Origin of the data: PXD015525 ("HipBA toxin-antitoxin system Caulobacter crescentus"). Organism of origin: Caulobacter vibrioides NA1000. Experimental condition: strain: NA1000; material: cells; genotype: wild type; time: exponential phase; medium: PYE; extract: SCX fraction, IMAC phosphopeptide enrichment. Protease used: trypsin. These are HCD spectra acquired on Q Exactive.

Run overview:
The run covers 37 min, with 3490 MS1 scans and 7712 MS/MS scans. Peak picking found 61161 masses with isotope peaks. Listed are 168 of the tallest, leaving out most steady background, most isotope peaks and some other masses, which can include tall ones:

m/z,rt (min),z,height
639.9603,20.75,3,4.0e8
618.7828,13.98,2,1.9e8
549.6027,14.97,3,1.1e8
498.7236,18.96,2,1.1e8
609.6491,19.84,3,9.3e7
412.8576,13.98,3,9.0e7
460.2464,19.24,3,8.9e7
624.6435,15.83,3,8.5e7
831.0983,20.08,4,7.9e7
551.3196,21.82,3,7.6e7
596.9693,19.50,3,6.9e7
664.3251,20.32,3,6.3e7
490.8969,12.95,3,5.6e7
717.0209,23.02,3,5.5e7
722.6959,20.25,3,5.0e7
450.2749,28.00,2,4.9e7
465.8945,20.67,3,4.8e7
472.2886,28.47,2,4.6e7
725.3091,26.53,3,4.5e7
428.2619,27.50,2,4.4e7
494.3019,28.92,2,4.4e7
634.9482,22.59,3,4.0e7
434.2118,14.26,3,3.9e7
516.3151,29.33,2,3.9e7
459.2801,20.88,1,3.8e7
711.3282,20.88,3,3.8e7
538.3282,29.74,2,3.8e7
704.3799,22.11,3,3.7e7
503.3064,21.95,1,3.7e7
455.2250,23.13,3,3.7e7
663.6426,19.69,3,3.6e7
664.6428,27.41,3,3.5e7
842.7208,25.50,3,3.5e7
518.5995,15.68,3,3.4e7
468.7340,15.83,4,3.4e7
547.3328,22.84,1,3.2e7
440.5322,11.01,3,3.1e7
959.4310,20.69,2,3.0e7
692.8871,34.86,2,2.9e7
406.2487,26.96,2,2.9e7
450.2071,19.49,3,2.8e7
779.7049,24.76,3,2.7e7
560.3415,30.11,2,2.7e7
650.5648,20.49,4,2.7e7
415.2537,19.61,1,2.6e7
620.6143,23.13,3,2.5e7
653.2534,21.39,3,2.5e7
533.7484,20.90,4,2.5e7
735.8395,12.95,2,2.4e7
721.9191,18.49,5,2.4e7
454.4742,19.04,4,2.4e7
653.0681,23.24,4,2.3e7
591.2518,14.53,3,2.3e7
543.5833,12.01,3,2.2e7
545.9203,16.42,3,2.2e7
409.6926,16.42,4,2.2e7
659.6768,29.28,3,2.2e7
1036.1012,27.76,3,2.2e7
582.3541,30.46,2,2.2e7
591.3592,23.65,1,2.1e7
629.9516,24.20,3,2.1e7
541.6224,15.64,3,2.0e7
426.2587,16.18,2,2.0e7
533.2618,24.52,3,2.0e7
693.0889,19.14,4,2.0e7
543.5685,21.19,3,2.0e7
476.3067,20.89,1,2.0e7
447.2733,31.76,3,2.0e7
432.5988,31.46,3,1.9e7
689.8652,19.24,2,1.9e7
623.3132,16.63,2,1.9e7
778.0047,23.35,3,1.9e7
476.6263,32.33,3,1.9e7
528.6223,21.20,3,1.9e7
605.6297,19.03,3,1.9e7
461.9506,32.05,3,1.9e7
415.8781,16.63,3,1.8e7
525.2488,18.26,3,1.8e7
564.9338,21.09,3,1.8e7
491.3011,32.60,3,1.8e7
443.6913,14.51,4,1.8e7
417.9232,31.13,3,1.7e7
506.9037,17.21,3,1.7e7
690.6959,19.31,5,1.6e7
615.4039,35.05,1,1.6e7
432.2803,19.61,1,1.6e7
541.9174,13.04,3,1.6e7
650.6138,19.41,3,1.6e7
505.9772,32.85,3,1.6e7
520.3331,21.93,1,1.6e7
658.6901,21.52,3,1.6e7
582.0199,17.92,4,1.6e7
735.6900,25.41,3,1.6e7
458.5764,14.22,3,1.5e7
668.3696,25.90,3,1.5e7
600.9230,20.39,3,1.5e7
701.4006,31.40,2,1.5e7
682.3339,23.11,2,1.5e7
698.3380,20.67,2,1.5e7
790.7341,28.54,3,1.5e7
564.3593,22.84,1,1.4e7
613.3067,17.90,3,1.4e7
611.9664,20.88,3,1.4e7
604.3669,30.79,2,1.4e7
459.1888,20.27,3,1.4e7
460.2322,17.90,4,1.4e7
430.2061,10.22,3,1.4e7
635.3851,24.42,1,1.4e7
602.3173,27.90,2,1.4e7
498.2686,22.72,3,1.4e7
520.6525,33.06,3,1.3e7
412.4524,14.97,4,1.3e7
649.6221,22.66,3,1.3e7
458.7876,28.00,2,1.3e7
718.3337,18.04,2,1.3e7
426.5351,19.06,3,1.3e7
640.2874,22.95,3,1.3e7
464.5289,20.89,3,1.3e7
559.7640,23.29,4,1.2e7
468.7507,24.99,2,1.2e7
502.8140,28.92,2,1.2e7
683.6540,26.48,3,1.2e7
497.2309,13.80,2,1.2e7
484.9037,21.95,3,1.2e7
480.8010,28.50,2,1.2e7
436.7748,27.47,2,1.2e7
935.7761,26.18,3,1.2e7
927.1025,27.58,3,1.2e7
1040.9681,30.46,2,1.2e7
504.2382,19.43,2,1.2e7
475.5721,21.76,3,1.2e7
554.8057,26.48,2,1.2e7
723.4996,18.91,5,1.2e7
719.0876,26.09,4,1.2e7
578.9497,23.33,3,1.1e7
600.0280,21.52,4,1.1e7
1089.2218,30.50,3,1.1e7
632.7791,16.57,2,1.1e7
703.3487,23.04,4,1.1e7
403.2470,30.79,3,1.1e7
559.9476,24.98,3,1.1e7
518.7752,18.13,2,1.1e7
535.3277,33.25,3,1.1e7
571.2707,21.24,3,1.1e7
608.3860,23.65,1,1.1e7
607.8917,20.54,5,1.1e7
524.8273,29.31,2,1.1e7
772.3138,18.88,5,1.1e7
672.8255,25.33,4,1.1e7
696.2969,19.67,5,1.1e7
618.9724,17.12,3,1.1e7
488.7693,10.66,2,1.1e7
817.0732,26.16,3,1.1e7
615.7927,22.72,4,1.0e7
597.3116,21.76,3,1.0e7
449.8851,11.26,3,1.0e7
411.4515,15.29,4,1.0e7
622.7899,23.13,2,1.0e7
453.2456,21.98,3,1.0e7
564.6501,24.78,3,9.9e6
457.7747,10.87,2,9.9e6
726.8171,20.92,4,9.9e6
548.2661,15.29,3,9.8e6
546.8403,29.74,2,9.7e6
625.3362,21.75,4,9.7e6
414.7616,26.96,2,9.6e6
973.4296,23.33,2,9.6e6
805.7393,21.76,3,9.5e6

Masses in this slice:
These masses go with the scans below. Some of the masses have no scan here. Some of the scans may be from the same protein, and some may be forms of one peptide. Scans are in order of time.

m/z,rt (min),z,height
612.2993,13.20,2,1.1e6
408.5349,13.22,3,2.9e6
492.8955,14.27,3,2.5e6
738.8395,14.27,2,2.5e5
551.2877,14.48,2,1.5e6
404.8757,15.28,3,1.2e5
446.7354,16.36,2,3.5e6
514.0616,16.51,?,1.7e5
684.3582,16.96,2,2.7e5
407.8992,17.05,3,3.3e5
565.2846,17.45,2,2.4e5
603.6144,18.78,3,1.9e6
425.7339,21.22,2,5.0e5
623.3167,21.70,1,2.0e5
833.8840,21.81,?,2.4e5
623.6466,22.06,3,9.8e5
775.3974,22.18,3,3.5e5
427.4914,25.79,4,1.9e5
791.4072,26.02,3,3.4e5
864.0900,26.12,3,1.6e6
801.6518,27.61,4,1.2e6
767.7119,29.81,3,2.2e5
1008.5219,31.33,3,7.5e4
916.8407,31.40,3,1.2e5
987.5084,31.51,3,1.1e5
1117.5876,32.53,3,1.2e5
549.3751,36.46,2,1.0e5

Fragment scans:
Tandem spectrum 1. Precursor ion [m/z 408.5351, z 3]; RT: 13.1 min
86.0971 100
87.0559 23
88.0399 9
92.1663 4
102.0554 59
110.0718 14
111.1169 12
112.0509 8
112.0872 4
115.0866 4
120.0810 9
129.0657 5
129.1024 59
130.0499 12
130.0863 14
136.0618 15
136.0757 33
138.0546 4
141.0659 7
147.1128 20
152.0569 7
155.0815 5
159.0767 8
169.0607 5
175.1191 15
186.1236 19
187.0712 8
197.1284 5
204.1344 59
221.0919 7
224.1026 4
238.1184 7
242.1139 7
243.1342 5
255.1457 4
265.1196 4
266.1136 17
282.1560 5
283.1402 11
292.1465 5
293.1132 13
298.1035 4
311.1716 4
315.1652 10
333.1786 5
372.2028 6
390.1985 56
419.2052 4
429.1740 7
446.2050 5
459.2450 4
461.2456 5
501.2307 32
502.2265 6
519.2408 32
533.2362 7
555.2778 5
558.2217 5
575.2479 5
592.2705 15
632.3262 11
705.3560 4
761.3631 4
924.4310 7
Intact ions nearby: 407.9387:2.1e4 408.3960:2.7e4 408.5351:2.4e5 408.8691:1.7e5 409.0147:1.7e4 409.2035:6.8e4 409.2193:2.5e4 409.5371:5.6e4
Candidate sequences:
1) NGKYELEGEGK, 0.99
Explained peaks:
86.0971 100 imm(L/I)
87.0559 23 a1
88.0399 9 n/a
92.1663 4 n/a
102.0554 59 imm(E)
110.0718 14 n/a
111.1169 12 n/a
112.0509 8 n/a
112.0872 4 n/a
115.0866 4 n/a
120.0810 9 n/a
129.0657 5 n/a
129.1024 59 y1-H2O
130.0499 12 n/a
130.0863 14 y1-NH3
136.0618 15 n/a
136.0757 33 imm(Y)
138.0546 4 n/a
141.0659 7 n/a
147.1128 20 y1
152.0569 7 n/a
155.0815 5 n/a
159.0767 8 int EG-CO
169.0607 5 int EG-H2O
175.1191 15 n/a
186.1236 19 y2-H2O
187.0712 8 int EG
197.1284 5 n/a
204.1344 59 y2
221.0919 7 n/a
224.1026 4 n/a
238.1184 7 n/a
242.1139 7 n/a
243.1342 5 int EL
255.1457 4 n/a
265.1196 4 int YE-CO
266.1136 17 n/a
282.1560 5 b3-H2O
283.1402 11 b3-NH3
292.1465 5 n/a
293.1132 13 int YE
298.1035 4 n/a
311.1716 4 n/a
315.1652 10 y3-H2O
333.1786 5 y3
372.2028 6 n/a
390.1985 56 y4
419.2052 4 n/a
429.1740 7 n/a
446.2050 5 b4-NH3
459.2450 4 n/a
461.2456 5 n/a
501.2307 32 y5-H2O
502.2265 6 b9-NH3^2
519.2408 32 y5
533.2362 7 n/a
555.2778 5 y10^2
558.2217 5 n/a
575.2479 5 b5-NH3
592.2705 15 b5
632.3262 11 y6
705.3560 4 b6
761.3631 4 y7
924.4310 7 y8

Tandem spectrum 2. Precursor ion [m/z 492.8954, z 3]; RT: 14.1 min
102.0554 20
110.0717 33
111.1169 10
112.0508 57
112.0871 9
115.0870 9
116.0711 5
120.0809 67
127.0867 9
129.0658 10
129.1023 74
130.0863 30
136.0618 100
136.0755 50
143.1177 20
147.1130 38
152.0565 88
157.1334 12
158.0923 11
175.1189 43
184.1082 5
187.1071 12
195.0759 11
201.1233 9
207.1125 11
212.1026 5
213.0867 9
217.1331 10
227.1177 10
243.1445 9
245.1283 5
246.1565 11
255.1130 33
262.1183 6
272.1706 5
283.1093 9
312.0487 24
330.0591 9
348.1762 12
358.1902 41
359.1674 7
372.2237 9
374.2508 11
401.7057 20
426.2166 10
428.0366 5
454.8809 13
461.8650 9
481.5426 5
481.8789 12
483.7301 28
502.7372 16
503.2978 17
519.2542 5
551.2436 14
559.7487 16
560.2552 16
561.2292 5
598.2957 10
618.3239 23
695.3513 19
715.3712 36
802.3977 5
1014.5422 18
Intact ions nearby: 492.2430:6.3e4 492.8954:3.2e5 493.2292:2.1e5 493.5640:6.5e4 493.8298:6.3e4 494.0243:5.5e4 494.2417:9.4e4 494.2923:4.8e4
Candidate sequences:
1) NPFNSDSPDEARK, 0.99
Explained peaks:
102.0554 20 imm(E)
110.0717 33 n/a
111.1169 10 n/a
112.0508 57 n/a
112.0871 9 imm(R-NH3)
115.0870 9 n/a
116.0711 5 n/a
120.0809 67 imm(F)
127.0867 9 n/a
129.0658 10 n/a
129.1023 74 y1-H2O
130.0863 30 y1-NH3
136.0618 100 n/a
136.0755 50 n/a
143.1177 20 n/a
147.1130 38 y1
152.0565 88 n/a
157.1334 12 n/a
158.0923 11 n/a
175.1189 43 n/a
184.1082 5 a2
187.1071 12 n/a
195.0759 11 b2-NH3
201.1233 9 n/a
207.1125 11 n/a
212.1026 5 b2
213.0867 9 n/a
217.1331 10 n/a
227.1177 10 n/a
243.1445 9 y4-H2O^2
245.1283 5 n/a
246.1565 11 n/a
255.1130 33 n/a
262.1183 6 n/a
272.1706 5 n/a
283.1093 9 n/a
312.0487 24 n/a
330.0591 9 n/a
348.1762 12 n/a
358.1902 41 y6^2
359.1674 7 b3
372.2237 9 n/a
374.2508 11 y3
401.7057 20 y7^2
426.2166 10 n/a
428.0366 5 n/a
454.8809 13 y12^3
461.8650 9 n/a
481.5426 5 n/a
481.8789 12 n/a
483.7301 28 n/a
502.7372 16 y9^2
503.2978 17 y4
519.2542 5 n/a
551.2436 14 y10-NH3^2
559.7487 16 y10^2
560.2552 16 b5
561.2292 5 int PFNSD
598.2957 10 n/a
618.3239 23 y5
695.3513 19 n/a
715.3712 36 y6
802.3977 5 y7
1014.5422 18 n/a

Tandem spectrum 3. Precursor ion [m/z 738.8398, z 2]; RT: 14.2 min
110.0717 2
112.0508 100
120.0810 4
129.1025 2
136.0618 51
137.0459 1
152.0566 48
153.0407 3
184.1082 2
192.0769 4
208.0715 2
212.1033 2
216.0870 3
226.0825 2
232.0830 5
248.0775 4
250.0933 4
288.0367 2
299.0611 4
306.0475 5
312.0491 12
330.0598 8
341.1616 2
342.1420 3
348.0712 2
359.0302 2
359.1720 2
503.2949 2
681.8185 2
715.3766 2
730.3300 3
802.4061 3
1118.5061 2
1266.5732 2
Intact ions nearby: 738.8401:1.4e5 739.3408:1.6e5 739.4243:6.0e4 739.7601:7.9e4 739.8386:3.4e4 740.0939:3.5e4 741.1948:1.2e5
The same neutral mass as scan 2, at another charge and at about the same time. Shared peaks include scan 2's b2, b3, y4, y6 and y7.
Candidate sequences:
1) NPFNSDSPDEARK, 0.90
Explained peaks:
110.0717 2 n/a
112.0508 100 n/a
120.0810 4 imm(F)
129.1025 2 y1-H2O
136.0618 51 n/a
137.0459 1 n/a
152.0566 48 n/a
153.0407 3 n/a
184.1082 2 a2
192.0769 4 n/a
208.0715 2 n/a
212.1033 2 b2
216.0870 3 n/a
226.0825 2 n/a
232.0830 5 n/a
248.0775 4 n/a
250.0933 4 n/a
288.0367 2 n/a
299.0611 4 n/a
306.0475 5 n/a
312.0491 12 n/a
330.0598 8 n/a
341.1616 2 b3-H2O
342.1420 3 b3-NH3
348.0712 2 n/a
359.0302 2 n/a
359.1720 2 b3
503.2949 2 y4
681.8185 2 y12^2
715.3766 2 y6
730.3300 3 p-NH3^2
802.4061 3 y7
1118.5061 2 y10
1266.5732 2 n/a

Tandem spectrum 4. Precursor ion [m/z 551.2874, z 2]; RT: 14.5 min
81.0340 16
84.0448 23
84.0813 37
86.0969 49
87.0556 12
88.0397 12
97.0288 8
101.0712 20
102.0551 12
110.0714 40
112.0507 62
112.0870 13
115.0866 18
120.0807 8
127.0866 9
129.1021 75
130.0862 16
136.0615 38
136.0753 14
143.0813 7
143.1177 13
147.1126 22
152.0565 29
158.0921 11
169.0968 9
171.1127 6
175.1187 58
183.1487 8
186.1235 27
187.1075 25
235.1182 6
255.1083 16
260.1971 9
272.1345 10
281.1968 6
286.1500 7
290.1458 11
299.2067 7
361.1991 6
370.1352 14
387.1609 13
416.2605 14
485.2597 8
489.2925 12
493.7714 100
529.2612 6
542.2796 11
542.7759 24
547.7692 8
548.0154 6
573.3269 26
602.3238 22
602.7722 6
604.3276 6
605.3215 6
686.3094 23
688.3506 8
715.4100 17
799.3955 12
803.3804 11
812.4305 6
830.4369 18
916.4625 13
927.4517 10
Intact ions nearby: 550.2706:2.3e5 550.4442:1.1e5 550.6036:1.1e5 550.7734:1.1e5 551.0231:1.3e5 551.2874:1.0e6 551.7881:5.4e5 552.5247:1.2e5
Candidate sequences:
1) DRDIGELQR, 0.99
Explained peaks:
81.0340 16 n/a
84.0448 23 imm(E-H2O)
84.0813 37 n/a
86.0969 49 imm(L/I)
87.0556 12 n/a
88.0397 12 a1
97.0288 8 n/a
101.0712 20 imm(Q)
102.0551 12 imm(E)
110.0714 40 n/a
112.0507 62 n/a
112.0870 13 imm(R-NH3)
115.0866 18 n/a
120.0807 8 n/a
127.0866 9 n/a
129.1021 75 n/a
130.0862 16 n/a
136.0615 38 n/a
136.0753 14 n/a
143.0813 7 n/a
143.1177 13 n/a
147.1126 22 n/a
152.0565 29 n/a
158.0921 11 y1-NH3
169.0968 9 n/a
171.1127 6 n/a
175.1187 58 y1
183.1487 8 n/a
186.1235 27 n/a
187.1075 25 n/a
235.1182 6 n/a
255.1083 16 b2-NH3
260.1971 9 n/a
272.1345 10 b2
281.1968 6 n/a
286.1500 7 y2-NH3
290.1458 11 n/a
299.2067 7 n/a
361.1991 6 n/a
370.1352 14 b3-NH3
387.1609 13 b3
416.2605 14 y3
485.2597 8 y8-NH3^2
489.2925 12 n/a
493.7714 100 y8^2
529.2612 6 n/a
542.2796 11 p-H2O^2
542.7759 24 p-NH3^2
547.7692 8 n/a
548.0154 6 n/a
573.3269 26 n/a
602.3238 22 y5
602.7722 6 n/a
604.3276 6 n/a
605.3215 6 n/a
686.3094 23 b6
688.3506 8 n/a
715.4100 17 y6
799.3955 12 b7
803.3804 11 n/a
812.4305 6 y7-H2O
830.4369 18 y7
916.4625 13 n/a
927.4517 10 b8

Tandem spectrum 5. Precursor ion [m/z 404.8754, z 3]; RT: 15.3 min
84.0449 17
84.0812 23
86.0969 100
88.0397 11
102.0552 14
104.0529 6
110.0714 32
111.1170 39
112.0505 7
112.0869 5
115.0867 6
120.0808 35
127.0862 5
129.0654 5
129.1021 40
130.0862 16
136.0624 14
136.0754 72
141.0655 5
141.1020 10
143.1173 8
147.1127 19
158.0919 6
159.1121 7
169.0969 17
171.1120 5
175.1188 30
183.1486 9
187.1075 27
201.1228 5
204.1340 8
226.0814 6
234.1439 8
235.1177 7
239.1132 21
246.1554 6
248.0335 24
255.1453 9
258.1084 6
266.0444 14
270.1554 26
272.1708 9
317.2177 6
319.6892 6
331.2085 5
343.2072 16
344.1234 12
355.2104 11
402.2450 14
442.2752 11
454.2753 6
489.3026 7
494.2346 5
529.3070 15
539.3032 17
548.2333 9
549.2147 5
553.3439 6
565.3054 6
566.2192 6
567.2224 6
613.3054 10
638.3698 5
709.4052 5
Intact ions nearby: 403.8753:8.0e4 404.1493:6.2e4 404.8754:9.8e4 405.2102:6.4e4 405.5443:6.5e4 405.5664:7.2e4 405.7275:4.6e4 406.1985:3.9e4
Candidate sequences:
1) ENYPAVHAVGR, 0.99
Explained peaks:
84.0449 17 imm(E-H2O)
84.0812 23 n/a
86.0969 100 n/a
88.0397 11 n/a
102.0552 14 a1
104.0529 6 n/a
110.0714 32 imm(H)
111.1170 39 n/a
112.0505 7 n/a
112.0869 5 imm(R-NH3)
115.0867 6 n/a
120.0808 35 n/a
127.0862 5 n/a
129.0654 5 n/a
129.1021 40 n/a
130.0862 16 n/a
136.0624 14 n/a
136.0754 72 imm(Y)
141.0655 5 n/a
141.1020 10 n/a
143.1173 8 n/a
147.1127 19 n/a
158.0919 6 y1-NH3
159.1121 7 n/a
169.0969 17 n/a
171.1120 5 n/a
175.1188 30 y1
183.1486 9 n/a
187.1075 27 n/a
201.1228 5 n/a
204.1340 8 n/a
226.0814 6 b2-H2O
234.1439 8 n/a
235.1177 7 n/a
239.1132 21 n/a
246.1554 6 n/a
248.0335 24 n/a
255.1453 9 n/a
258.1084 6 n/a
266.0444 14 n/a
270.1554 26 y5^2
272.1708 9 n/a
317.2177 6 n/a
319.6892 6 y6^2
331.2085 5 y3
343.2072 16 n/a
344.1234 12 n/a
355.2104 11 y7^2
402.2450 14 y4
442.2752 11 n/a
454.2753 6 n/a
489.3026 7 n/a
494.2346 5 n/a
529.3070 15 n/a
539.3032 17 y5
548.2333 9 n/a
549.2147 5 n/a
553.3439 6 n/a
565.3054 6 n/a
566.2192 6 n/a
567.2224 6 n/a
613.3054 10 n/a
638.3698 5 y6
709.4052 5 y7

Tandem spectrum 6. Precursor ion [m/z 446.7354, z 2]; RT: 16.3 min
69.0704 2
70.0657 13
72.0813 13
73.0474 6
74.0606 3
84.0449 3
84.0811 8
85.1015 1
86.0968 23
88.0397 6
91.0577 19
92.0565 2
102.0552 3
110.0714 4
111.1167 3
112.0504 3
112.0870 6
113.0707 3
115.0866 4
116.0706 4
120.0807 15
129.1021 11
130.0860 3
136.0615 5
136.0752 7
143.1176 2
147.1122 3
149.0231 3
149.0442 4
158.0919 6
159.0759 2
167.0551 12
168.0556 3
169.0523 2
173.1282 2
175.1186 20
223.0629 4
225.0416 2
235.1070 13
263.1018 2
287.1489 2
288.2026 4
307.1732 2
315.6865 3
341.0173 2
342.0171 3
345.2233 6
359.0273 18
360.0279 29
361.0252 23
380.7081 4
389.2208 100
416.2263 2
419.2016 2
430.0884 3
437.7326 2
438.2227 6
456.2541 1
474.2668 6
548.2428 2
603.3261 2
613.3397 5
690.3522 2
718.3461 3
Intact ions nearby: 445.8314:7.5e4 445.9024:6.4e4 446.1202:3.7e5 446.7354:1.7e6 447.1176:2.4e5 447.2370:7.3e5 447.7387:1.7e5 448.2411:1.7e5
Candidate sequences:
1) DFREGLR, 0.99
Explained peaks:
69.0704 2 n/a
70.0657 13 n/a
72.0813 13 n/a
73.0474 6 n/a
74.0606 3 n/a
84.0449 3 imm(E-H2O)
84.0811 8 n/a
85.1015 1 n/a
86.0968 23 imm(L/I)
88.0397 6 a1
91.0577 19 n/a
92.0565 2 n/a
102.0552 3 imm(E)
110.0714 4 n/a
111.1167 3 n/a
112.0504 3 n/a
112.0870 6 imm(R-NH3)
113.0707 3 n/a
115.0866 4 n/a
116.0706 4 n/a
120.0807 15 imm(F)
129.1021 11 n/a
130.0860 3 n/a
136.0615 5 n/a
136.0752 7 n/a
143.1176 2 n/a
147.1122 3 n/a
149.0231 3 n/a
149.0442 4 n/a
158.0919 6 y1-NH3
159.0759 2 n/a
167.0551 12 n/a
168.0556 3 n/a
169.0523 2 n/a
173.1282 2 n/a
175.1186 20 y1
223.0629 4 n/a
225.0416 2 n/a
235.1070 13 a2
263.1018 2 b2
287.1489 2 n/a
288.2026 4 y2
307.1732 2 y5-NH3^2
315.6865 3 y5^2
341.0173 2 n/a
342.0171 3 n/a
345.2233 6 y3
359.0273 18 n/a
360.0279 29 n/a
361.0252 23 n/a
380.7081 4 y6-NH3^2
389.2208 100 y6^2
416.2263 2 n/a
419.2016 2 b3
430.0884 3 n/a
437.7326 2 p-H2O^2
438.2227 6 p-NH3^2
456.2541 1 y4-H2O
474.2668 6 y4
548.2428 2 b4
603.3261 2 n/a
613.3397 5 y5-NH3
690.3522 2 a6
718.3461 3 b6

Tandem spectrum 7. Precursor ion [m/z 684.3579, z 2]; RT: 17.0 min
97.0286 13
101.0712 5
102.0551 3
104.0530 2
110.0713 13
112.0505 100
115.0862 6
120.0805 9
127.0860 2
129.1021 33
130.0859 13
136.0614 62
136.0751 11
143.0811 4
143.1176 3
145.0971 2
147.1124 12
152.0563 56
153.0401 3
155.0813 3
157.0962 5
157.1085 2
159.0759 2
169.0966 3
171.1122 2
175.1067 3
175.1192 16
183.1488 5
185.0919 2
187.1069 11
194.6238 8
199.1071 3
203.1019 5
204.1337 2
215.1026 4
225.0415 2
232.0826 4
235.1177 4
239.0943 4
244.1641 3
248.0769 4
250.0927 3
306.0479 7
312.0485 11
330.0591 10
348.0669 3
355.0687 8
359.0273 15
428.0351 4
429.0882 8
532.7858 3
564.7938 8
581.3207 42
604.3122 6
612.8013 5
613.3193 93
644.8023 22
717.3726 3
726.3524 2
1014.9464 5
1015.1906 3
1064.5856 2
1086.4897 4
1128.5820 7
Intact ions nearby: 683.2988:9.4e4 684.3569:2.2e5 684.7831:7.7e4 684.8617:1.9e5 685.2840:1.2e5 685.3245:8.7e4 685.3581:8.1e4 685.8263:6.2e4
Candidate sequences: none found

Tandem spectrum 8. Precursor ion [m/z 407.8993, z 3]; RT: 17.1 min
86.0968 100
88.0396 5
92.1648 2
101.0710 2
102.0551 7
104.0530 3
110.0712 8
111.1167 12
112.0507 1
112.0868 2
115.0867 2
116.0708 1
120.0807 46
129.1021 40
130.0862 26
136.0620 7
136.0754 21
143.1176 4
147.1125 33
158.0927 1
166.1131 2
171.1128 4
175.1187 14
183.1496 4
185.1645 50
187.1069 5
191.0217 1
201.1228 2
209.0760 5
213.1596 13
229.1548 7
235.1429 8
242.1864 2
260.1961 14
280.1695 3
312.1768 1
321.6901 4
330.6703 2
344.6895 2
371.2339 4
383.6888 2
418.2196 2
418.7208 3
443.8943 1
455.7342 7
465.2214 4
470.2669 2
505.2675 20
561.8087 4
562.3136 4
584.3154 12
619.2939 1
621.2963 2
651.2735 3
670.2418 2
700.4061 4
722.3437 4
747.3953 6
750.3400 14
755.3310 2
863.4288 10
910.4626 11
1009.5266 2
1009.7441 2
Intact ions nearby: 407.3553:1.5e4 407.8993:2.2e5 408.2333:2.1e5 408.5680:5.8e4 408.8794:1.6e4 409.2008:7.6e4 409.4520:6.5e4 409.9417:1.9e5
Candidate sequences:
1) VIVYSRDELK, 0.99
Explained peaks:
86.0968 100 imm(L/I)
88.0396 5 imm(D)
92.1648 2 n/a
101.0710 2 n/a
102.0551 7 imm(E)
104.0530 3 n/a
110.0712 8 n/a
111.1167 12 n/a
112.0507 1 n/a
112.0868 2 imm(R-NH3)
115.0867 2 n/a
116.0708 1 n/a
120.0807 46 n/a
129.1021 40 y1-H2O
130.0862 26 y1-NH3
136.0620 7 n/a
136.0754 21 imm(Y)
143.1176 4 n/a
147.1125 33 y1
158.0927 1 n/a
166.1131 2 n/a
171.1128 4 n/a
175.1187 14 n/a
183.1496 4 n/a
185.1645 50 a2
187.1069 5 n/a
191.0217 1 n/a
201.1228 2 n/a
209.0760 5 n/a
213.1596 13 b2
229.1548 7 n/a
235.1429 8 n/a
242.1864 2 y2-H2O
260.1961 14 y2
280.1695 3 n/a
312.1768 1 n/a
321.6901 4 n/a
330.6703 2 n/a
344.6895 2 n/a
371.2339 4 n/a
383.6888 2 n/a
418.2196 2 n/a
418.7208 3 n/a
443.8943 1 n/a
455.7342 7 y7^2
465.2214 4 n/a
470.2669 2 n/a
505.2675 20 y8^2
561.8087 4 y9^2
562.3136 4 y9^2 iso1
584.3154 12 n/a
619.2939 1 n/a
621.2963 2 n/a
651.2735 3 n/a
670.2418 2 n/a
700.4061 4 b6-H2O
722.3437 4 n/a
747.3953 6 y6
750.3400 14 n/a
755.3310 2 n/a
863.4288 10 n/a
910.4626 11 y7
1009.5266 2 y8
1009.7441 2 n/a

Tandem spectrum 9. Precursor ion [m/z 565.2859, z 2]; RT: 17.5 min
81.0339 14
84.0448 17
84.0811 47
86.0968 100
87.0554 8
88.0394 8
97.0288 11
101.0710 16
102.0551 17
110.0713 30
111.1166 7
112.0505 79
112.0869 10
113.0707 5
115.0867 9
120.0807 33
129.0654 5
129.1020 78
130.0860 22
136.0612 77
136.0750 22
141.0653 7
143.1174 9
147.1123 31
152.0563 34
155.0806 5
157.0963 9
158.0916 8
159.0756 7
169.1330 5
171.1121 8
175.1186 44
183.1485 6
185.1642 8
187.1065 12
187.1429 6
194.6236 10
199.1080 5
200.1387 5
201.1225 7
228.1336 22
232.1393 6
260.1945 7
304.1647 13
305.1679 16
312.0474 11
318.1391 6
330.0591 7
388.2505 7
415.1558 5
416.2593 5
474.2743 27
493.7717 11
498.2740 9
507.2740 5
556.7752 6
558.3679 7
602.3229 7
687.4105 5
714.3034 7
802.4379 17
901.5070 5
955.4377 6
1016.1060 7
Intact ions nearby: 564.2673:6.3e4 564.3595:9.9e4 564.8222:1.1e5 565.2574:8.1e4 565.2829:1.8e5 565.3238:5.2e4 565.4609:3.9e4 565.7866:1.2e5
Candidate sequences: none found

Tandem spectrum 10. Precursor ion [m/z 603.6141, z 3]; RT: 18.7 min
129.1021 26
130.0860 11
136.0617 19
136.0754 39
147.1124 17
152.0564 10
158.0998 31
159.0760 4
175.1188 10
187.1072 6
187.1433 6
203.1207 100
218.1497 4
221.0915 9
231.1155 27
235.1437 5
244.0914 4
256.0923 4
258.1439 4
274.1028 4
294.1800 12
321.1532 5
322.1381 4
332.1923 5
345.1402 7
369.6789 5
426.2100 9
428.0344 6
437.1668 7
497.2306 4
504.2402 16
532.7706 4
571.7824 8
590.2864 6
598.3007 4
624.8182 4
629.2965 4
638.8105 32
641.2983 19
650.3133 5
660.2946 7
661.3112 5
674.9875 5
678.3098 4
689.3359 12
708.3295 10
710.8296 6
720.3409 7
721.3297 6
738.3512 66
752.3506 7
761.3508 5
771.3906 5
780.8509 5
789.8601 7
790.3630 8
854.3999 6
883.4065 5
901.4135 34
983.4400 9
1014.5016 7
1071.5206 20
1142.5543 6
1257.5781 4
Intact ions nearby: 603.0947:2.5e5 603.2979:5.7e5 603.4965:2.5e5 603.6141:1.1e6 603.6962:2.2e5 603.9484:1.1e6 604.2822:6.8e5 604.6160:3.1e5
Candidate sequences:
1) MVYGTDAGIYPHGDNAK, 0.99
Explained peaks:
129.1021 26 y1-H2O
130.0860 11 y1-NH3
136.0617 19 n/a
136.0754 39 imm(Y)
147.1124 17 y1
152.0564 10 n/a
158.0998 31 n/a
159.0760 4 int GT
175.1188 10 n/a
187.1072 6 n/a
187.1433 6 n/a
203.1207 100 a2
218.1497 4 y2
221.0915 9 int YG
231.1155 27 b2
235.1437 5 n/a
244.0914 4 int DAG
256.0923 4 int GTD-H2O
258.1439 4 n/a
274.1028 4 int GTD
294.1800 12 n/a
321.1532 5 y6^2
322.1381 4 int YGT
332.1923 5 y3
345.1402 7 int GTDA
369.6789 5 y7^2
426.2100 9 n/a
428.0344 6 n/a
437.1668 7 int YGTD
497.2306 4 n/a
504.2402 16 y5
532.7706 4 n/a
571.7824 8 y11^2
590.2864 6 n/a
598.3007 4 n/a
624.8182 4 n/a
629.2965 4 y12^2
638.8105 32 n/a
641.2983 19 y6
650.3133 5 n/a
660.2946 7 n/a
661.3112 5 n/a
674.9875 5 n/a
678.3098 4 n/a
689.3359 12 n/a
708.3295 10 y14^2
710.8296 6 n/a
720.3409 7 y7-H2O
721.3297 6 y7-NH3
738.3512 66 y7
752.3506 7 n/a
761.3508 5 n/a
771.3906 5 n/a
780.8509 5 y15-H2O^2
789.8601 7 y15^2
790.3630 8 y15^2 iso1
854.3999 6 n/a
883.4065 5 y8-H2O
901.4135 34 y8
983.4400 9 n/a
1014.5016 7 y9
1071.5206 20 y10
1142.5543 6 y11
1257.5781 4 y12

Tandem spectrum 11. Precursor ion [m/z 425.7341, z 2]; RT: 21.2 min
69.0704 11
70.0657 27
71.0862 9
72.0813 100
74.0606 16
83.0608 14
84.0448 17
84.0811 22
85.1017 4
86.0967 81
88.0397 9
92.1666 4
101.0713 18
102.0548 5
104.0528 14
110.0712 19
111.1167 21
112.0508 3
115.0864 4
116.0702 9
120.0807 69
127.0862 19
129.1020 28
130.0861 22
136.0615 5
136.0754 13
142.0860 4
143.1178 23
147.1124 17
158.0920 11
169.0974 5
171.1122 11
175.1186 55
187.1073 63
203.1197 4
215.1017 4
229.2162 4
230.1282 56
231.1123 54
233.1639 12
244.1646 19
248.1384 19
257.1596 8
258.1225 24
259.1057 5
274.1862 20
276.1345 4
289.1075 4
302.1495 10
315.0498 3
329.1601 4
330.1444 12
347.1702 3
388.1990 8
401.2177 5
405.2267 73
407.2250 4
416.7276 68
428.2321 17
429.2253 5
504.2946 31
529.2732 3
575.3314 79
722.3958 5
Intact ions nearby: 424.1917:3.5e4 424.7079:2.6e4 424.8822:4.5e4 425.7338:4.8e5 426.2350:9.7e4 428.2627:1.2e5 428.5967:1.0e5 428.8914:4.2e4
Candidate sequences:
1) QFAVMVR, 0.99
Explained peaks:
69.0704 11 n/a
70.0657 27 n/a
71.0862 9 n/a
72.0813 100 imm(V)
74.0606 16 n/a
83.0608 14 n/a
84.0448 17 imm(Q-NH3)
84.0811 22 n/a
85.1017 4 n/a
86.0967 81 n/a
88.0397 9 n/a
92.1666 4 n/a
101.0713 18 a1
102.0548 5 n/a
104.0528 14 imm(M)
110.0712 19 n/a
111.1167 21 n/a
112.0508 3 n/a
115.0864 4 n/a
116.0702 9 n/a
120.0807 69 imm(F)
127.0862 19 n/a
129.1020 28 n/a
130.0861 22 n/a
136.0615 5 n/a
136.0754 13 n/a
142.0860 4 n/a
143.1178 23 int AV-CO
147.1124 17 n/a
158.0920 11 y1-NH3
169.0974 5 n/a
171.1122 11 int AV
175.1186 55 y1
187.1073 63 n/a
203.1197 4 n/a
215.1017 4 n/a
229.2162 4 n/a
230.1282 56 n/a
231.1123 54 n/a
233.1639 12 n/a
244.1646 19 n/a
248.1384 19 a2
257.1596 8 y2-NH3
258.1225 24 b2-H2O
259.1057 5 b2-NH3
274.1862 20 y2
276.1345 4 b2
289.1075 4 n/a
302.1495 10 int AVM
315.0498 3 n/a
329.1601 4 b3-H2O
330.1444 12 b3-NH3
347.1702 3 b3
388.1990 8 y3-NH3
401.2177 5 int AVMV
405.2267 73 y3
407.2250 4 n/a
416.7276 68 p-H2O^2
428.2321 17 b4-H2O
429.2253 5 n/a
504.2946 31 y4
529.2732 3 n/a
575.3314 79 y5
722.3958 5 y6

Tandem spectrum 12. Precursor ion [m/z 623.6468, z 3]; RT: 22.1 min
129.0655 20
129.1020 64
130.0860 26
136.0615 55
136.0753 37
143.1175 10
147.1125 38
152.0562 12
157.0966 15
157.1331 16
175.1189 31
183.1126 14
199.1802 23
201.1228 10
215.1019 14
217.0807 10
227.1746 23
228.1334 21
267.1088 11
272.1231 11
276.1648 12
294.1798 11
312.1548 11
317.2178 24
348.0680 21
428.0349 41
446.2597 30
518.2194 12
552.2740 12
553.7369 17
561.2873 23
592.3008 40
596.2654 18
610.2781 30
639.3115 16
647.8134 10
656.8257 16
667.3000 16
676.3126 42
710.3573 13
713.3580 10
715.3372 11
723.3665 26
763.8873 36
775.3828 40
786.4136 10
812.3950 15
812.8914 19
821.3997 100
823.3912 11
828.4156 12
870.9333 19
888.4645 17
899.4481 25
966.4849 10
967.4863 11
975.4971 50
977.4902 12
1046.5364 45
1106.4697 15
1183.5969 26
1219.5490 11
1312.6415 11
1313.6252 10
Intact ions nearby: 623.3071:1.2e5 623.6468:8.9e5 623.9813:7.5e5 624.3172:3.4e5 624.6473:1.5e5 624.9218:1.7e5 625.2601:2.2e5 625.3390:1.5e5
Candidate sequences:
1) AGVDTIEHASLVDDEGIK, 0.99
Explained peaks:
129.0655 20 b2
129.1020 64 y1-H2O
130.0860 26 y1-NH3
136.0615 55 n/a
136.0753 37 n/a
143.1175 10 n/a
147.1125 38 y1
152.0562 12 n/a
157.0966 15 int GV
157.1331 16 n/a
175.1189 31 n/a
183.1126 14 int SL-H2O
199.1802 23 n/a
201.1228 10 int SL
215.1019 14 int VD
217.0807 10 int DT
227.1746 23 n/a
228.1334 21 b3
267.1088 11 int EH
272.1231 11 int GVD
276.1648 12 n/a
294.1798 11 n/a
312.1548 11 n/a
317.2178 24 y3
348.0680 21 n/a
428.0349 41 n/a
446.2597 30 y4
518.2194 12 n/a
552.2740 12 n/a
553.7369 17 n/a
561.2873 23 y5
592.3008 40 y11^2
596.2654 18 n/a
610.2781 30 n/a
639.3115 16 n/a
647.8134 10 y12-H2O^2
656.8257 16 y12^2
667.3000 16 n/a
676.3126 42 y6
710.3573 13 n/a
713.3580 10 y13^2
715.3372 11 n/a
723.3665 26 n/a
763.8873 36 y14^2
775.3828 40 y7
786.4136 10 n/a
812.3950 15 y15-H2O^2
812.8914 19 y15-NH3^2
821.3997 100 y15^2
823.3912 11 b8
828.4156 12 n/a
870.9333 19 y16^2
888.4645 17 y8
899.4481 25 y17^2
966.4849 10 n/a
967.4863 11 n/a
975.4971 50 y9
977.4902 12 n/a
1046.5364 45 y10
1106.4697 15 n/a
1183.5969 26 y11
1219.5490 11 n/a
1312.6415 11 y12
1313.6252 10 n/a

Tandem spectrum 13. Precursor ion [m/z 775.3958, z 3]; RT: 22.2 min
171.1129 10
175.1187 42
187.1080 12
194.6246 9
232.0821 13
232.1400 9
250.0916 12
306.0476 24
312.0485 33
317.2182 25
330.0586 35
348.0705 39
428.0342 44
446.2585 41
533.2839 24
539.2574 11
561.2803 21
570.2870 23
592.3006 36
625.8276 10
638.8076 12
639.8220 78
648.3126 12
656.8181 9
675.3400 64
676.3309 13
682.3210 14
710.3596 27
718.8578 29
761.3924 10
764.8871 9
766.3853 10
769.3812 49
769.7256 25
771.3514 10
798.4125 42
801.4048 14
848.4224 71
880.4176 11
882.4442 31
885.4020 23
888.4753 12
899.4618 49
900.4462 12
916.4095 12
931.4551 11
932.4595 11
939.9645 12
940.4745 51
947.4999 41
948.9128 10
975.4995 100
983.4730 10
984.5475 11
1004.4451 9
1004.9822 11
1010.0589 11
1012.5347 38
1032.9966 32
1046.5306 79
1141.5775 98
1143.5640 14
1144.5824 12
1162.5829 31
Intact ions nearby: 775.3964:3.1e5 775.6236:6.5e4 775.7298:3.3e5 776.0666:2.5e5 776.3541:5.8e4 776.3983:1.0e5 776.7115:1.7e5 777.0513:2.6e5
Compared with scan 12, this peptide measures about 455.25 Da heavier. Recurring here: that scan's y3, y4, y5, y8, y9, y10, y11^2 and y12^2.
Candidate sequences:
1) EAVRAGVDTIEHASLVDDEGIK, 0.99
Explained peaks:
171.1129 10 int AV
175.1187 42 n/a
187.1080 12 n/a
194.6246 9 n/a
232.0821 13 n/a
232.1400 9 n/a
250.0916 12 n/a
306.0476 24 n/a
312.0485 33 n/a
317.2182 25 y3
330.0586 35 n/a
348.0705 39 n/a
428.0342 44 n/a
446.2585 41 y4
533.2839 24 n/a
539.2574 11 n/a
561.2803 21 y5
570.2870 23 n/a
592.3006 36 y11^2
625.8276 10 n/a
638.8076 12 n/a
639.8220 78 b12^2
648.3126 12 y12-NH3^2
656.8181 9 y12^2
675.3400 64 b13^2
676.3309 13 n/a
682.3210 14 n/a
710.3596 27 n/a
718.8578 29 b14^2
761.3924 10 n/a
764.8871 9 n/a
766.3853 10 b15-H2O^2
769.3812 49 p-H2O^3
769.7256 25 p-NH3^3
771.3514 10 n/a
798.4125 42 b8
801.4048 14 n/a
848.4224 71 n/a
880.4176 11 n/a
882.4442 31 b17^2
885.4020 23 n/a
888.4753 12 y8
899.4618 49 b9
900.4462 12 n/a
916.4095 12 n/a
931.4551 11 b18-NH3^2
932.4595 11 n/a
939.9645 12 b18^2
940.4745 51 n/a
947.4999 41 n/a
948.9128 10 n/a
975.4995 100 y9
983.4730 10 n/a
984.5475 11 a10
1004.4451 9 n/a
1004.9822 11 n/a
1010.0589 11 n/a
1012.5347 38 b10
1032.9966 32 b20^2
1046.5306 79 y10
1141.5775 98 b11
1143.5640 14 n/a
1144.5824 12 n/a
1162.5829 31 p^2

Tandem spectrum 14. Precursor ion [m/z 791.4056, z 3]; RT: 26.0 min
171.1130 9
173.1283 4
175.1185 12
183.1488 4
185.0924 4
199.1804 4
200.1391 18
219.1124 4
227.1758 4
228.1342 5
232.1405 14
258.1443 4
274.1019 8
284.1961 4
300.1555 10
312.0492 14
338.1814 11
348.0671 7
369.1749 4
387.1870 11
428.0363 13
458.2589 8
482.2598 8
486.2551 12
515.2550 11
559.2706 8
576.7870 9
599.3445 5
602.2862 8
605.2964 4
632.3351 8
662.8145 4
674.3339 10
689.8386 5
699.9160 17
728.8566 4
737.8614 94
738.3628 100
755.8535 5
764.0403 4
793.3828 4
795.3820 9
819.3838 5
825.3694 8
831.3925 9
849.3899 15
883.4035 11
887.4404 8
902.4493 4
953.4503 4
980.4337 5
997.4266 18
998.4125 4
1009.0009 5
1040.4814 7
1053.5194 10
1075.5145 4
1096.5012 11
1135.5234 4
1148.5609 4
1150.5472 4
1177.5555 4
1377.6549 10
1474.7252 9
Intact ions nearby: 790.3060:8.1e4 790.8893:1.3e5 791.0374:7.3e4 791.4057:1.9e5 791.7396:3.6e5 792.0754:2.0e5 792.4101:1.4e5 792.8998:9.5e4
Candidate sequences:
1) VSEGLILADPPALVGDHEGPEEK, 0.90
Explained peaks:
171.1130 9 n/a
173.1283 4 n/a
175.1185 12 n/a
183.1488 4 n/a
185.0924 4 n/a
199.1804 4 n/a
200.1391 18 n/a
219.1124 4 n/a
227.1758 4 n/a
228.1342 5 n/a
232.1405 14 n/a
258.1443 4 y2-H2O
274.1019 8 n/a
284.1961 4 int GLI
300.1555 10 int EGL
312.0492 14 n/a
338.1814 11 n/a
348.0671 7 n/a
369.1749 4 n/a
387.1870 11 y3-H2O
428.0363 13 n/a
458.2589 8 n/a
482.2598 8 n/a
486.2551 12 b5
515.2550 11 n/a
559.2706 8 y5
576.7870 9 n/a
599.3445 5 b6
602.2862 8 n/a
605.2964 4 y11^2
632.3351 8 n/a
662.8145 4 n/a
674.3339 10 n/a
689.8386 5 n/a
699.9160 17 n/a
728.8566 4 y14-H2O^2
737.8614 94 y14^2
738.3628 100 y14^2 iso1
755.8535 5 n/a
764.0403 4 n/a
793.3828 4 n/a
795.3820 9 y15^2
819.3838 5 n/a
825.3694 8 y7
831.3925 9 n/a
849.3899 15 n/a
883.4035 11 n/a
887.4404 8 y17^2
902.4493 4 n/a
953.4503 4 n/a
980.4337 5 n/a
997.4266 18 y9
998.4125 4 n/a
1009.0009 5 n/a
1040.4814 7 n/a
1053.5194 10 n/a
1075.5145 4 n/a
1096.5012 11 y10
1135.5234 4 n/a
1148.5609 4 n/a
1150.5472 4 n/a
1177.5555 4 n/a
1377.6549 10 y13
1474.7252 9 y14

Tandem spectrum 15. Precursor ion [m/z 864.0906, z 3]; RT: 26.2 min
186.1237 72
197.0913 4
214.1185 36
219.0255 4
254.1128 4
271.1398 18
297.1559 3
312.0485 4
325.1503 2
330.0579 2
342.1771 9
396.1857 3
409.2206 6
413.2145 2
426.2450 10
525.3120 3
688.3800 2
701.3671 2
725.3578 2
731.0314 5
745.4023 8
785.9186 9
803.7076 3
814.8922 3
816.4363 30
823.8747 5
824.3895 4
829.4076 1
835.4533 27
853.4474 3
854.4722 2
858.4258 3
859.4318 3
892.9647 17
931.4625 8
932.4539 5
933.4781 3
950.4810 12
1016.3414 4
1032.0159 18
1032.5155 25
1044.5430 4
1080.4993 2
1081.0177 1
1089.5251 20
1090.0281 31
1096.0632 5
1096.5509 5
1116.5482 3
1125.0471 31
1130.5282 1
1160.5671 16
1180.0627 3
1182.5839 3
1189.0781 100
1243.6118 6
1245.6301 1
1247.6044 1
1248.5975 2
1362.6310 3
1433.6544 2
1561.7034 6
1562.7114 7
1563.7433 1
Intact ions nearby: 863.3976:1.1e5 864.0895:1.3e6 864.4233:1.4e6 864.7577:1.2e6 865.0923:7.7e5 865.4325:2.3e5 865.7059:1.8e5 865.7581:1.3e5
Candidate sequences:
1) NVGAADYDDVGLREAIDAGYVPGPR, 0.99
Explained peaks:
186.1237 72 a2
197.0913 4 b2-NH3
214.1185 36 b2
219.0255 4 n/a
254.1128 4 b3-NH3
271.1398 18 b3
297.1559 3 n/a
312.0485 4 n/a
325.1503 2 b4-NH3
330.0579 2 n/a
342.1771 9 b4
396.1857 3 b5-NH3
409.2206 6 y4-NH3
413.2145 2 b5
426.2450 10 y4
525.3120 3 y5
688.3800 2 y6
701.3671 2 n/a
725.3578 2 n/a
731.0314 5 n/a
745.4023 8 y7
785.9186 9 y15^2
803.7076 3 n/a
814.8922 3 n/a
816.4363 30 y8
823.8747 5 n/a
824.3895 4 n/a
829.4076 1 n/a
835.4533 27 y16^2
853.4474 3 n/a
854.4722 2 n/a
858.4258 3 n/a
859.4318 3 n/a
892.9647 17 y17^2
931.4625 8 y9
932.4539 5 n/a
933.4781 3 n/a
950.4810 12 y18^2
1016.3414 4 n/a
1032.0159 18 y19^2
1032.5155 25 y19^2 iso1
1044.5430 4 y10
1080.4993 2 n/a
1081.0177 1 y20-NH3^2
1089.5251 20 y20^2
1090.0281 31 y20^2 iso1
1096.0632 5 n/a
1096.5509 5 n/a
1116.5482 3 n/a
1125.0471 31 y21^2
1130.5282 1 n/a
1160.5671 16 y22^2
1180.0627 3 y23-H2O^2
1182.5839 3 n/a
1189.0781 100 y23^2
1243.6118 6 n/a
1245.6301 1 n/a
1247.6044 1 n/a
1248.5975 2 n/a
1362.6310 3 n/a
1433.6544 2 n/a
1561.7034 6 n/a
1562.7114 7 n/a
1563.7433 1 n/a

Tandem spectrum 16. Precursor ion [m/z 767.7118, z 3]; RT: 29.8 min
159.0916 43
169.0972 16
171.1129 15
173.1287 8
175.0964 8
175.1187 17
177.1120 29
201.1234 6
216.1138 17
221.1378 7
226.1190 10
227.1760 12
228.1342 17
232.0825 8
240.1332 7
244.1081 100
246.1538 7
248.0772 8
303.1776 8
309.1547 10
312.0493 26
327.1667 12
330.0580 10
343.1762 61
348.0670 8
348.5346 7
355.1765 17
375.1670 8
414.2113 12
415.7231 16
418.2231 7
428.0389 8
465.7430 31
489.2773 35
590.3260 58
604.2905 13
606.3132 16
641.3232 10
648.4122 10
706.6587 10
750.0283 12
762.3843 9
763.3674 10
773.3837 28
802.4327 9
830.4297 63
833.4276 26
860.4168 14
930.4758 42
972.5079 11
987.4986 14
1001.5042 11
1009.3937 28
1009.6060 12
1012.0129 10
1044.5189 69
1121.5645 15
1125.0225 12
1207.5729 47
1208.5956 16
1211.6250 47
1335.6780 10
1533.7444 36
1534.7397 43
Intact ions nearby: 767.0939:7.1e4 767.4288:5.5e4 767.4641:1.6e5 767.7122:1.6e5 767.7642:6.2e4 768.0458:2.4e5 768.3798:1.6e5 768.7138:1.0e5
Candidate sequences:
1) GWVAPAWPTQYGGPGWTSVQR, 0.99
Explained peaks:
159.0916 43 imm(W)
169.0972 16 int AP
171.1129 15 int VA
173.1287 8 n/a
175.0964 8 n/a
175.1187 17 y1
177.1120 29 n/a
201.1234 6 n/a
216.1138 17 a2
221.1378 7 n/a
226.1190 10 n/a
227.1760 12 n/a
228.1342 17 int VQ
232.0825 8 n/a
240.1332 7 int APA
244.1081 100 b2
246.1538 7 n/a
248.0772 8 n/a
303.1776 8 y2
309.1547 10 int PTQ-H2O
312.0493 26 n/a
327.1667 12 int PTQ
330.0580 10 n/a
343.1762 61 b3
348.0670 8 n/a
348.5346 7 n/a
355.1765 17 int PAW
375.1670 8 int WTS
414.2113 12 b4
415.7231 16 n/a
418.2231 7 n/a
428.0389 8 n/a
465.7430 31 y8^2
489.2773 35 y4
590.3260 58 y5
604.2905 13 y11^2
606.3132 16 n/a
641.3232 10 n/a
648.4122 10 n/a
706.6587 10 n/a
750.0283 12 n/a
762.3843 9 n/a
763.3674 10 n/a
773.3837 28 n/a
802.4327 9 n/a
830.4297 63 n/a
833.4276 26 y7
860.4168 14 y15^2
930.4758 42 y8
972.5079 11 n/a
987.4986 14 y9
1001.5042 11 n/a
1009.3937 28 n/a
1009.6060 12 n/a
1012.0129 10 n/a
1044.5189 69 y10
1121.5645 15 n/a
1125.0225 12 n/a
1207.5729 47 y11
1208.5956 16 n/a
1211.6250 47 n/a
1335.6780 10 n/a
1533.7444 36 y14
1534.7397 43 y14 iso1

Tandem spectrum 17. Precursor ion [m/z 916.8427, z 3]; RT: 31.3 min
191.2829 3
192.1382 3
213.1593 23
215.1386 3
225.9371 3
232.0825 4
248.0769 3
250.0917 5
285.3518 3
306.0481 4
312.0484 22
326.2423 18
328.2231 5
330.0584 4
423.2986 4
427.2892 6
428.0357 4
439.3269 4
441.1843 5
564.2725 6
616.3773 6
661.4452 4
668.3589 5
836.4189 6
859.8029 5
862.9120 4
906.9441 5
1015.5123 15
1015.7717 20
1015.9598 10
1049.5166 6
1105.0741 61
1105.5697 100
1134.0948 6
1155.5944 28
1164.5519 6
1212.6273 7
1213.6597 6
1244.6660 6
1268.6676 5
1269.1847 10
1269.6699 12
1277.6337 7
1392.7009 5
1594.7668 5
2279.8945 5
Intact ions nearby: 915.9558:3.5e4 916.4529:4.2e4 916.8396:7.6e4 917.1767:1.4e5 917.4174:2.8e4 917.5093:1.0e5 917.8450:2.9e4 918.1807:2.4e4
Candidate sequences:
1) LVILTPVVENAIAGDAMRPGDVLQTR, 0.60
Explained peaks:
191.2829 3 n/a
192.1382 3 n/a
213.1593 23 b2
215.1386 3 n/a
225.9371 3 n/a
232.0825 4 n/a
248.0769 3 n/a
250.0917 5 n/a
285.3518 3 n/a
306.0481 4 n/a
312.0484 22 n/a
326.2423 18 b3
328.2231 5 int ILT
330.0584 4 n/a
423.2986 4 n/a
427.2892 6 int VILT
428.0357 4 n/a
439.3269 4 b4
441.1843 5 n/a
564.2725 6 n/a
616.3773 6 y5
661.4452 4 n/a
668.3589 5 n/a
836.4189 6 n/a
859.8029 5 n/a
862.9120 4 n/a
906.9441 5 n/a
1015.5123 15 n/a
1015.7717 20 n/a
1015.9598 10 n/a
1049.5166 6 n/a
1105.0741 61 y21^2
1105.5697 100 y21^2 iso1
1134.0948 6 n/a
1155.5944 28 y22^2
1164.5519 6 n/a
1212.6273 7 n/a
1213.6597 6 n/a
1244.6660 6 n/a
1268.6676 5 y24^2
1269.1847 10 n/a
1269.6699 12 n/a
1277.6337 7 n/a
1392.7009 5 n/a
1594.7668 5 n/a
2279.8945 5 n/a

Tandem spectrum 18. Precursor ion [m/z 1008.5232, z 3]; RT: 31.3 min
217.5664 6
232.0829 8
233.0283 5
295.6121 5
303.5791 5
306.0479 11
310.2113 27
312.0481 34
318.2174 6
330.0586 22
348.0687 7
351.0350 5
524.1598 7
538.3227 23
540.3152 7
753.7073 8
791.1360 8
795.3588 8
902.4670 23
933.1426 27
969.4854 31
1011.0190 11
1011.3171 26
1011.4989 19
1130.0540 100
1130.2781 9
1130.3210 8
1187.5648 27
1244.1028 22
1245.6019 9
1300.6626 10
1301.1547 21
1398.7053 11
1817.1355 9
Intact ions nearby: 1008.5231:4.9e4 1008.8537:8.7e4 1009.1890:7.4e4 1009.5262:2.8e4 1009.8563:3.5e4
Candidate sequences:
1) AGVPVILDPQDDLPGSFETLGSRLDNAAR, 0.60
Explained peaks:
217.5664 6 n/a
232.0829 8 n/a
233.0283 5 n/a
295.6121 5 n/a
303.5791 5 n/a
306.0479 11 n/a
310.2113 27 int PVI
312.0481 34 n/a
318.2174 6 n/a
330.0586 22 n/a
348.0687 7 n/a
351.0350 5 n/a
524.1598 7 n/a
538.3227 23 int PVILD
540.3152 7 n/a
753.7073 8 n/a
791.1360 8 n/a
795.3588 8 n/a
902.4670 23 y8
933.1426 27 n/a
969.4854 31 n/a
1011.0190 11 n/a
1011.3171 26 n/a
1011.4989 19 n/a
1130.0540 100 y21^2
1130.2781 9 n/a
1130.3210 8 n/a
1187.5648 27 y22^2
1244.1028 22 y23^2
1245.6019 9 n/a
1300.6626 10 y24^2
1301.1547 21 y24^2 iso1
1398.7053 11 y26^2
1817.1355 9 n/a

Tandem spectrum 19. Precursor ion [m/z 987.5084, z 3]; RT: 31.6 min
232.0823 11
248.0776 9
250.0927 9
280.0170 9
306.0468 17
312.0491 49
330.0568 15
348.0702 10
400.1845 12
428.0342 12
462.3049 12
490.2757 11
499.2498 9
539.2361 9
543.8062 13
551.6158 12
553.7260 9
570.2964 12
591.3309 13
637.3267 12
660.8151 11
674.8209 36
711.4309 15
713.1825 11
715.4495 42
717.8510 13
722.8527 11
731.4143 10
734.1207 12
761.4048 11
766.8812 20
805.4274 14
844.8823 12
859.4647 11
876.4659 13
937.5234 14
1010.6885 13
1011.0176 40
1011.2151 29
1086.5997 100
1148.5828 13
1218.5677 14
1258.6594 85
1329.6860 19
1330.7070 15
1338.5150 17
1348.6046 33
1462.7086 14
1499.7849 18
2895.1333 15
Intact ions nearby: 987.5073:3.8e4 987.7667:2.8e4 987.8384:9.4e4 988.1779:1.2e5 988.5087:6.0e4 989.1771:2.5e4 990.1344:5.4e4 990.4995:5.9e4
Candidate sequences:
1) DVGQVAVGRYGDMIAVAGDPLADVTTLEK, 0.90
Explained peaks:
232.0823 11 n/a
248.0776 9 n/a
250.0927 9 n/a
280.0170 9 n/a
306.0468 17 n/a
312.0491 49 n/a
330.0568 15 n/a
348.0702 10 n/a
400.1845 12 b4
428.0342 12 n/a
462.3049 12 n/a
490.2757 11 n/a
499.2498 9 b5
539.2361 9 n/a
543.8062 13 y10^2
551.6158 12 n/a
553.7260 9 n/a
570.2964 12 b6
591.3309 13 y5
637.3267 12 n/a
660.8151 11 n/a
674.8209 36 b13^2
711.4309 15 n/a
713.1825 11 n/a
715.4495 42 n/a
717.8510 13 n/a
722.8527 11 b14-NH3^2
731.4143 10 n/a
734.1207 12 n/a
761.4048 11 n/a
766.8812 20 b15^2
805.4274 14 y7
844.8823 12 n/a
859.4647 11 n/a
876.4659 13 y8
937.5234 14 n/a
1010.6885 13 n/a
1011.0176 40 n/a
1011.2151 29 n/a
1086.5997 100 y10
1148.5828 13 n/a
1218.5677 14 n/a
1258.6594 85 y12
1329.6860 19 y13
1330.7070 15 n/a
1338.5150 17 n/a
1348.6046 33 b13
1462.7086 14 n/a
1499.7849 18 y15
2895.1333 15 n/a

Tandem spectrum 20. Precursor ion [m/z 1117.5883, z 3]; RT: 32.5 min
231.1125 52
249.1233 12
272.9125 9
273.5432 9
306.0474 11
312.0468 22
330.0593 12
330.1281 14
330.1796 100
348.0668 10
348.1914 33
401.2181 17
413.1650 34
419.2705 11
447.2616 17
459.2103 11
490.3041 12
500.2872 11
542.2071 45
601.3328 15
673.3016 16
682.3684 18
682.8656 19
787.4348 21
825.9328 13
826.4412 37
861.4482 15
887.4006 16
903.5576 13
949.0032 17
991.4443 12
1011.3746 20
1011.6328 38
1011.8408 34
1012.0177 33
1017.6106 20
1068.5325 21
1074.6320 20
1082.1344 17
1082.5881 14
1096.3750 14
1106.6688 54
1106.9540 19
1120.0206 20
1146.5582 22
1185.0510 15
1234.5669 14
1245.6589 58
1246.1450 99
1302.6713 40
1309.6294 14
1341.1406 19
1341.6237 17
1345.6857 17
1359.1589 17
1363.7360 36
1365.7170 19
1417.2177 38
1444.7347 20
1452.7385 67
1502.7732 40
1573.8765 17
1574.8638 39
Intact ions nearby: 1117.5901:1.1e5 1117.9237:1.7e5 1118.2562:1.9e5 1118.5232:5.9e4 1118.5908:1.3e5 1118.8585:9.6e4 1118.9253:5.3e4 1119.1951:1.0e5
Candidate sequences:
1) FTVVATQNPIEQQGTYPLPEAQLDRFLFK, 0.90
Explained peaks:
231.1125 52 b2-H2O
249.1233 12 b2
272.9125 9 n/a
273.5432 9 n/a
306.0474 11 n/a
312.0468 22 n/a
330.0593 12 n/a
330.1281 14 n/a
330.1796 100 b3-H2O
348.0668 10 n/a
348.1914 33 b3
401.2181 17 n/a
413.1650 34 n/a
419.2705 11 n/a
447.2616 17 b4
459.2103 11 n/a
490.3041 12 n/a
500.2872 11 b5-H2O
542.2071 45 n/a
601.3328 15 b6-H2O
673.3016 16 n/a
682.3684 18 y11^2
682.8656 19 y11^2 iso1
787.4348 21 y13^2
825.9328 13 n/a
826.4412 37 n/a
861.4482 15 b8
887.4006 16 n/a
903.5576 13 n/a
949.0032 17 n/a
991.4443 12 n/a
1011.3746 20 n/a
1011.6328 38 n/a
1011.8408 34 n/a
1012.0177 33 y17^2
1017.6106 20 n/a
1068.5325 21 n/a
1074.6320 20 n/a
1082.1344 17 n/a
1082.5881 14 n/a
1096.3750 14 n/a
1106.6688 54 n/a
1106.9540 19 n/a
1120.0206 20 n/a
1146.5582 22 n/a
1185.0510 15 n/a
1234.5669 14 n/a
1245.6589 58 y21^2
1246.1450 99 n/a
1302.6713 40 y22^2
1309.6294 14 n/a
1341.1406 19 n/a
1341.6237 17 n/a
1345.6857 17 n/a
1359.1589 17 n/a
1363.7360 36 y11
1365.7170 19 n/a
1417.2177 38 y24^2
1444.7347 20 n/a
1452.7385 67 y25^2
1502.7732 40 n/a
1573.8765 17 y13
1574.8638 39 n/a

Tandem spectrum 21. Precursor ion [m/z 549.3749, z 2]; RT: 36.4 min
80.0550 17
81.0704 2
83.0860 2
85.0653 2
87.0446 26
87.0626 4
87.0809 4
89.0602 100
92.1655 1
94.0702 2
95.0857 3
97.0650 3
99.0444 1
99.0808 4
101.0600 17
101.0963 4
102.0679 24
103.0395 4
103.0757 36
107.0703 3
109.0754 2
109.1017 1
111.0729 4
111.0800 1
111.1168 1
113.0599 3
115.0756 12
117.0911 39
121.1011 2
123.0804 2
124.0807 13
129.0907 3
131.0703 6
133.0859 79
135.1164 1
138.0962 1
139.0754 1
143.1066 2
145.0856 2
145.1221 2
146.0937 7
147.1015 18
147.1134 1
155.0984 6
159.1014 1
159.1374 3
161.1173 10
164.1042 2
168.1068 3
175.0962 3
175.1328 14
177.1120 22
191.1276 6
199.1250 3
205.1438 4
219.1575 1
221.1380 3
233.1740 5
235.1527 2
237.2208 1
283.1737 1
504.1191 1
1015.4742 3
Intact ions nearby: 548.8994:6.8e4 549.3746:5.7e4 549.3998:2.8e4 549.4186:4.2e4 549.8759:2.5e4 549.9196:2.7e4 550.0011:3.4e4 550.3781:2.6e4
Candidate sequences: none found

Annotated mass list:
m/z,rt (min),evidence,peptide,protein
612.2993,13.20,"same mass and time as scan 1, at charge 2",NGKYELEGEGK,eno
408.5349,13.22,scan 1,NGKYELEGEGK,eno
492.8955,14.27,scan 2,NPFNSDSPDEARK,L-lysine/L-arginine carboxypeptidase (A0A0H3CAM5)
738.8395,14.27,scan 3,NPFNSDSPDEARK,L-lysine/L-arginine carboxypeptidase (A0A0H3CAM5)
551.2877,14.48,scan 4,DRDIGELQR,L-lysine/L-arginine carboxypeptidase (A0A0H3CAM5)
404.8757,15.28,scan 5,ENYPAVHAVGR,Leucyl aminopeptidase (A0A0H3CDR6)
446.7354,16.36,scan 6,DFREGLR,eno
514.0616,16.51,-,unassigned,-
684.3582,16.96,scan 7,unassigned,-
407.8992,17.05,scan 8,VIVYSRDELK,"UDP-N-acetylglucosamine 4,6-dehydratase (A0A0H3C4S3)"
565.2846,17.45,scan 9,unassigned,-
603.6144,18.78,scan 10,MVYGTDAGIYPHGDNAK,L-lysine/L-arginine carboxypeptidase (A0A0H3CAM5)
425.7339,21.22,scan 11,QFAVMVR,L-lysine/L-arginine carboxypeptidase (A0A0H3CAM5)
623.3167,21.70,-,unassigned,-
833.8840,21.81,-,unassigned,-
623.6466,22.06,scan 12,AGVDTIEHASLVDDEGIK,L-lysine/L-arginine carboxypeptidase (A0A0H3CAM5)
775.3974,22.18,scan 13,EAVRAGVDTIEHASLVDDEGIK,L-lysine/L-arginine carboxypeptidase (A0A0H3CAM5)
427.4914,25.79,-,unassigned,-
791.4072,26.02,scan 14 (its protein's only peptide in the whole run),VSEGLILADPPALVGDHEGPEEK,rimM (rests on one peptide)
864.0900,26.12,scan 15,NVGAADYDDVGLREAIDAGYVPGPR,L-lysine/L-arginine carboxypeptidase (A0A0H3CAM5)
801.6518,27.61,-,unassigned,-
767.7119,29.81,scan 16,GWVAPAWPTQYGGPGWTSVQR,Acyl-CoA dehydrogenase (A0A0H3C7R5)
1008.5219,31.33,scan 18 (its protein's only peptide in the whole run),AGVPVILDPQDDLPGSFETLGSRLDNAAR (uncertain),"Imidazolonepropionase related amidohydrolase (A0A0H3C8U8), if the peptide is right (rests on one peptide)"
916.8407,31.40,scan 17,LVILTPVVENAIAGDAMRPGDVLQTR (uncertain),"Leucyl aminopeptidase (A0A0H3CDR6), if the peptide is right"
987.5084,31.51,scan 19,DVGQVAVGRYGDMIAVAGDPLADVTTLEK,L-lysine/L-arginine carboxypeptidase (A0A0H3CAM5)
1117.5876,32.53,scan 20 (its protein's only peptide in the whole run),FTVVATQNPIEQQGTYPLPEAQLDRFLFK,MoxR-like ATPase (A0A0H3C7C5) (rests on one peptide)
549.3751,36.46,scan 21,unassigned,-

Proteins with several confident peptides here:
- Scans 1 and 6: 2 peptides of Enolase (eno, B8GW68). These scans cover residues 174-180 and 251-261 of its 426 residues.
- Scans 2, 3, 4, 10, 11, 12, 13, 15 and 19: 8 peptides of L-lysine/L-arginine carboxypeptidase (CCNA_02754, A0A0H3CAM5). These scans cover residues 136-160, 188-200, 264-285, 321-329, 342-365 and 390-418 of its 432 residues.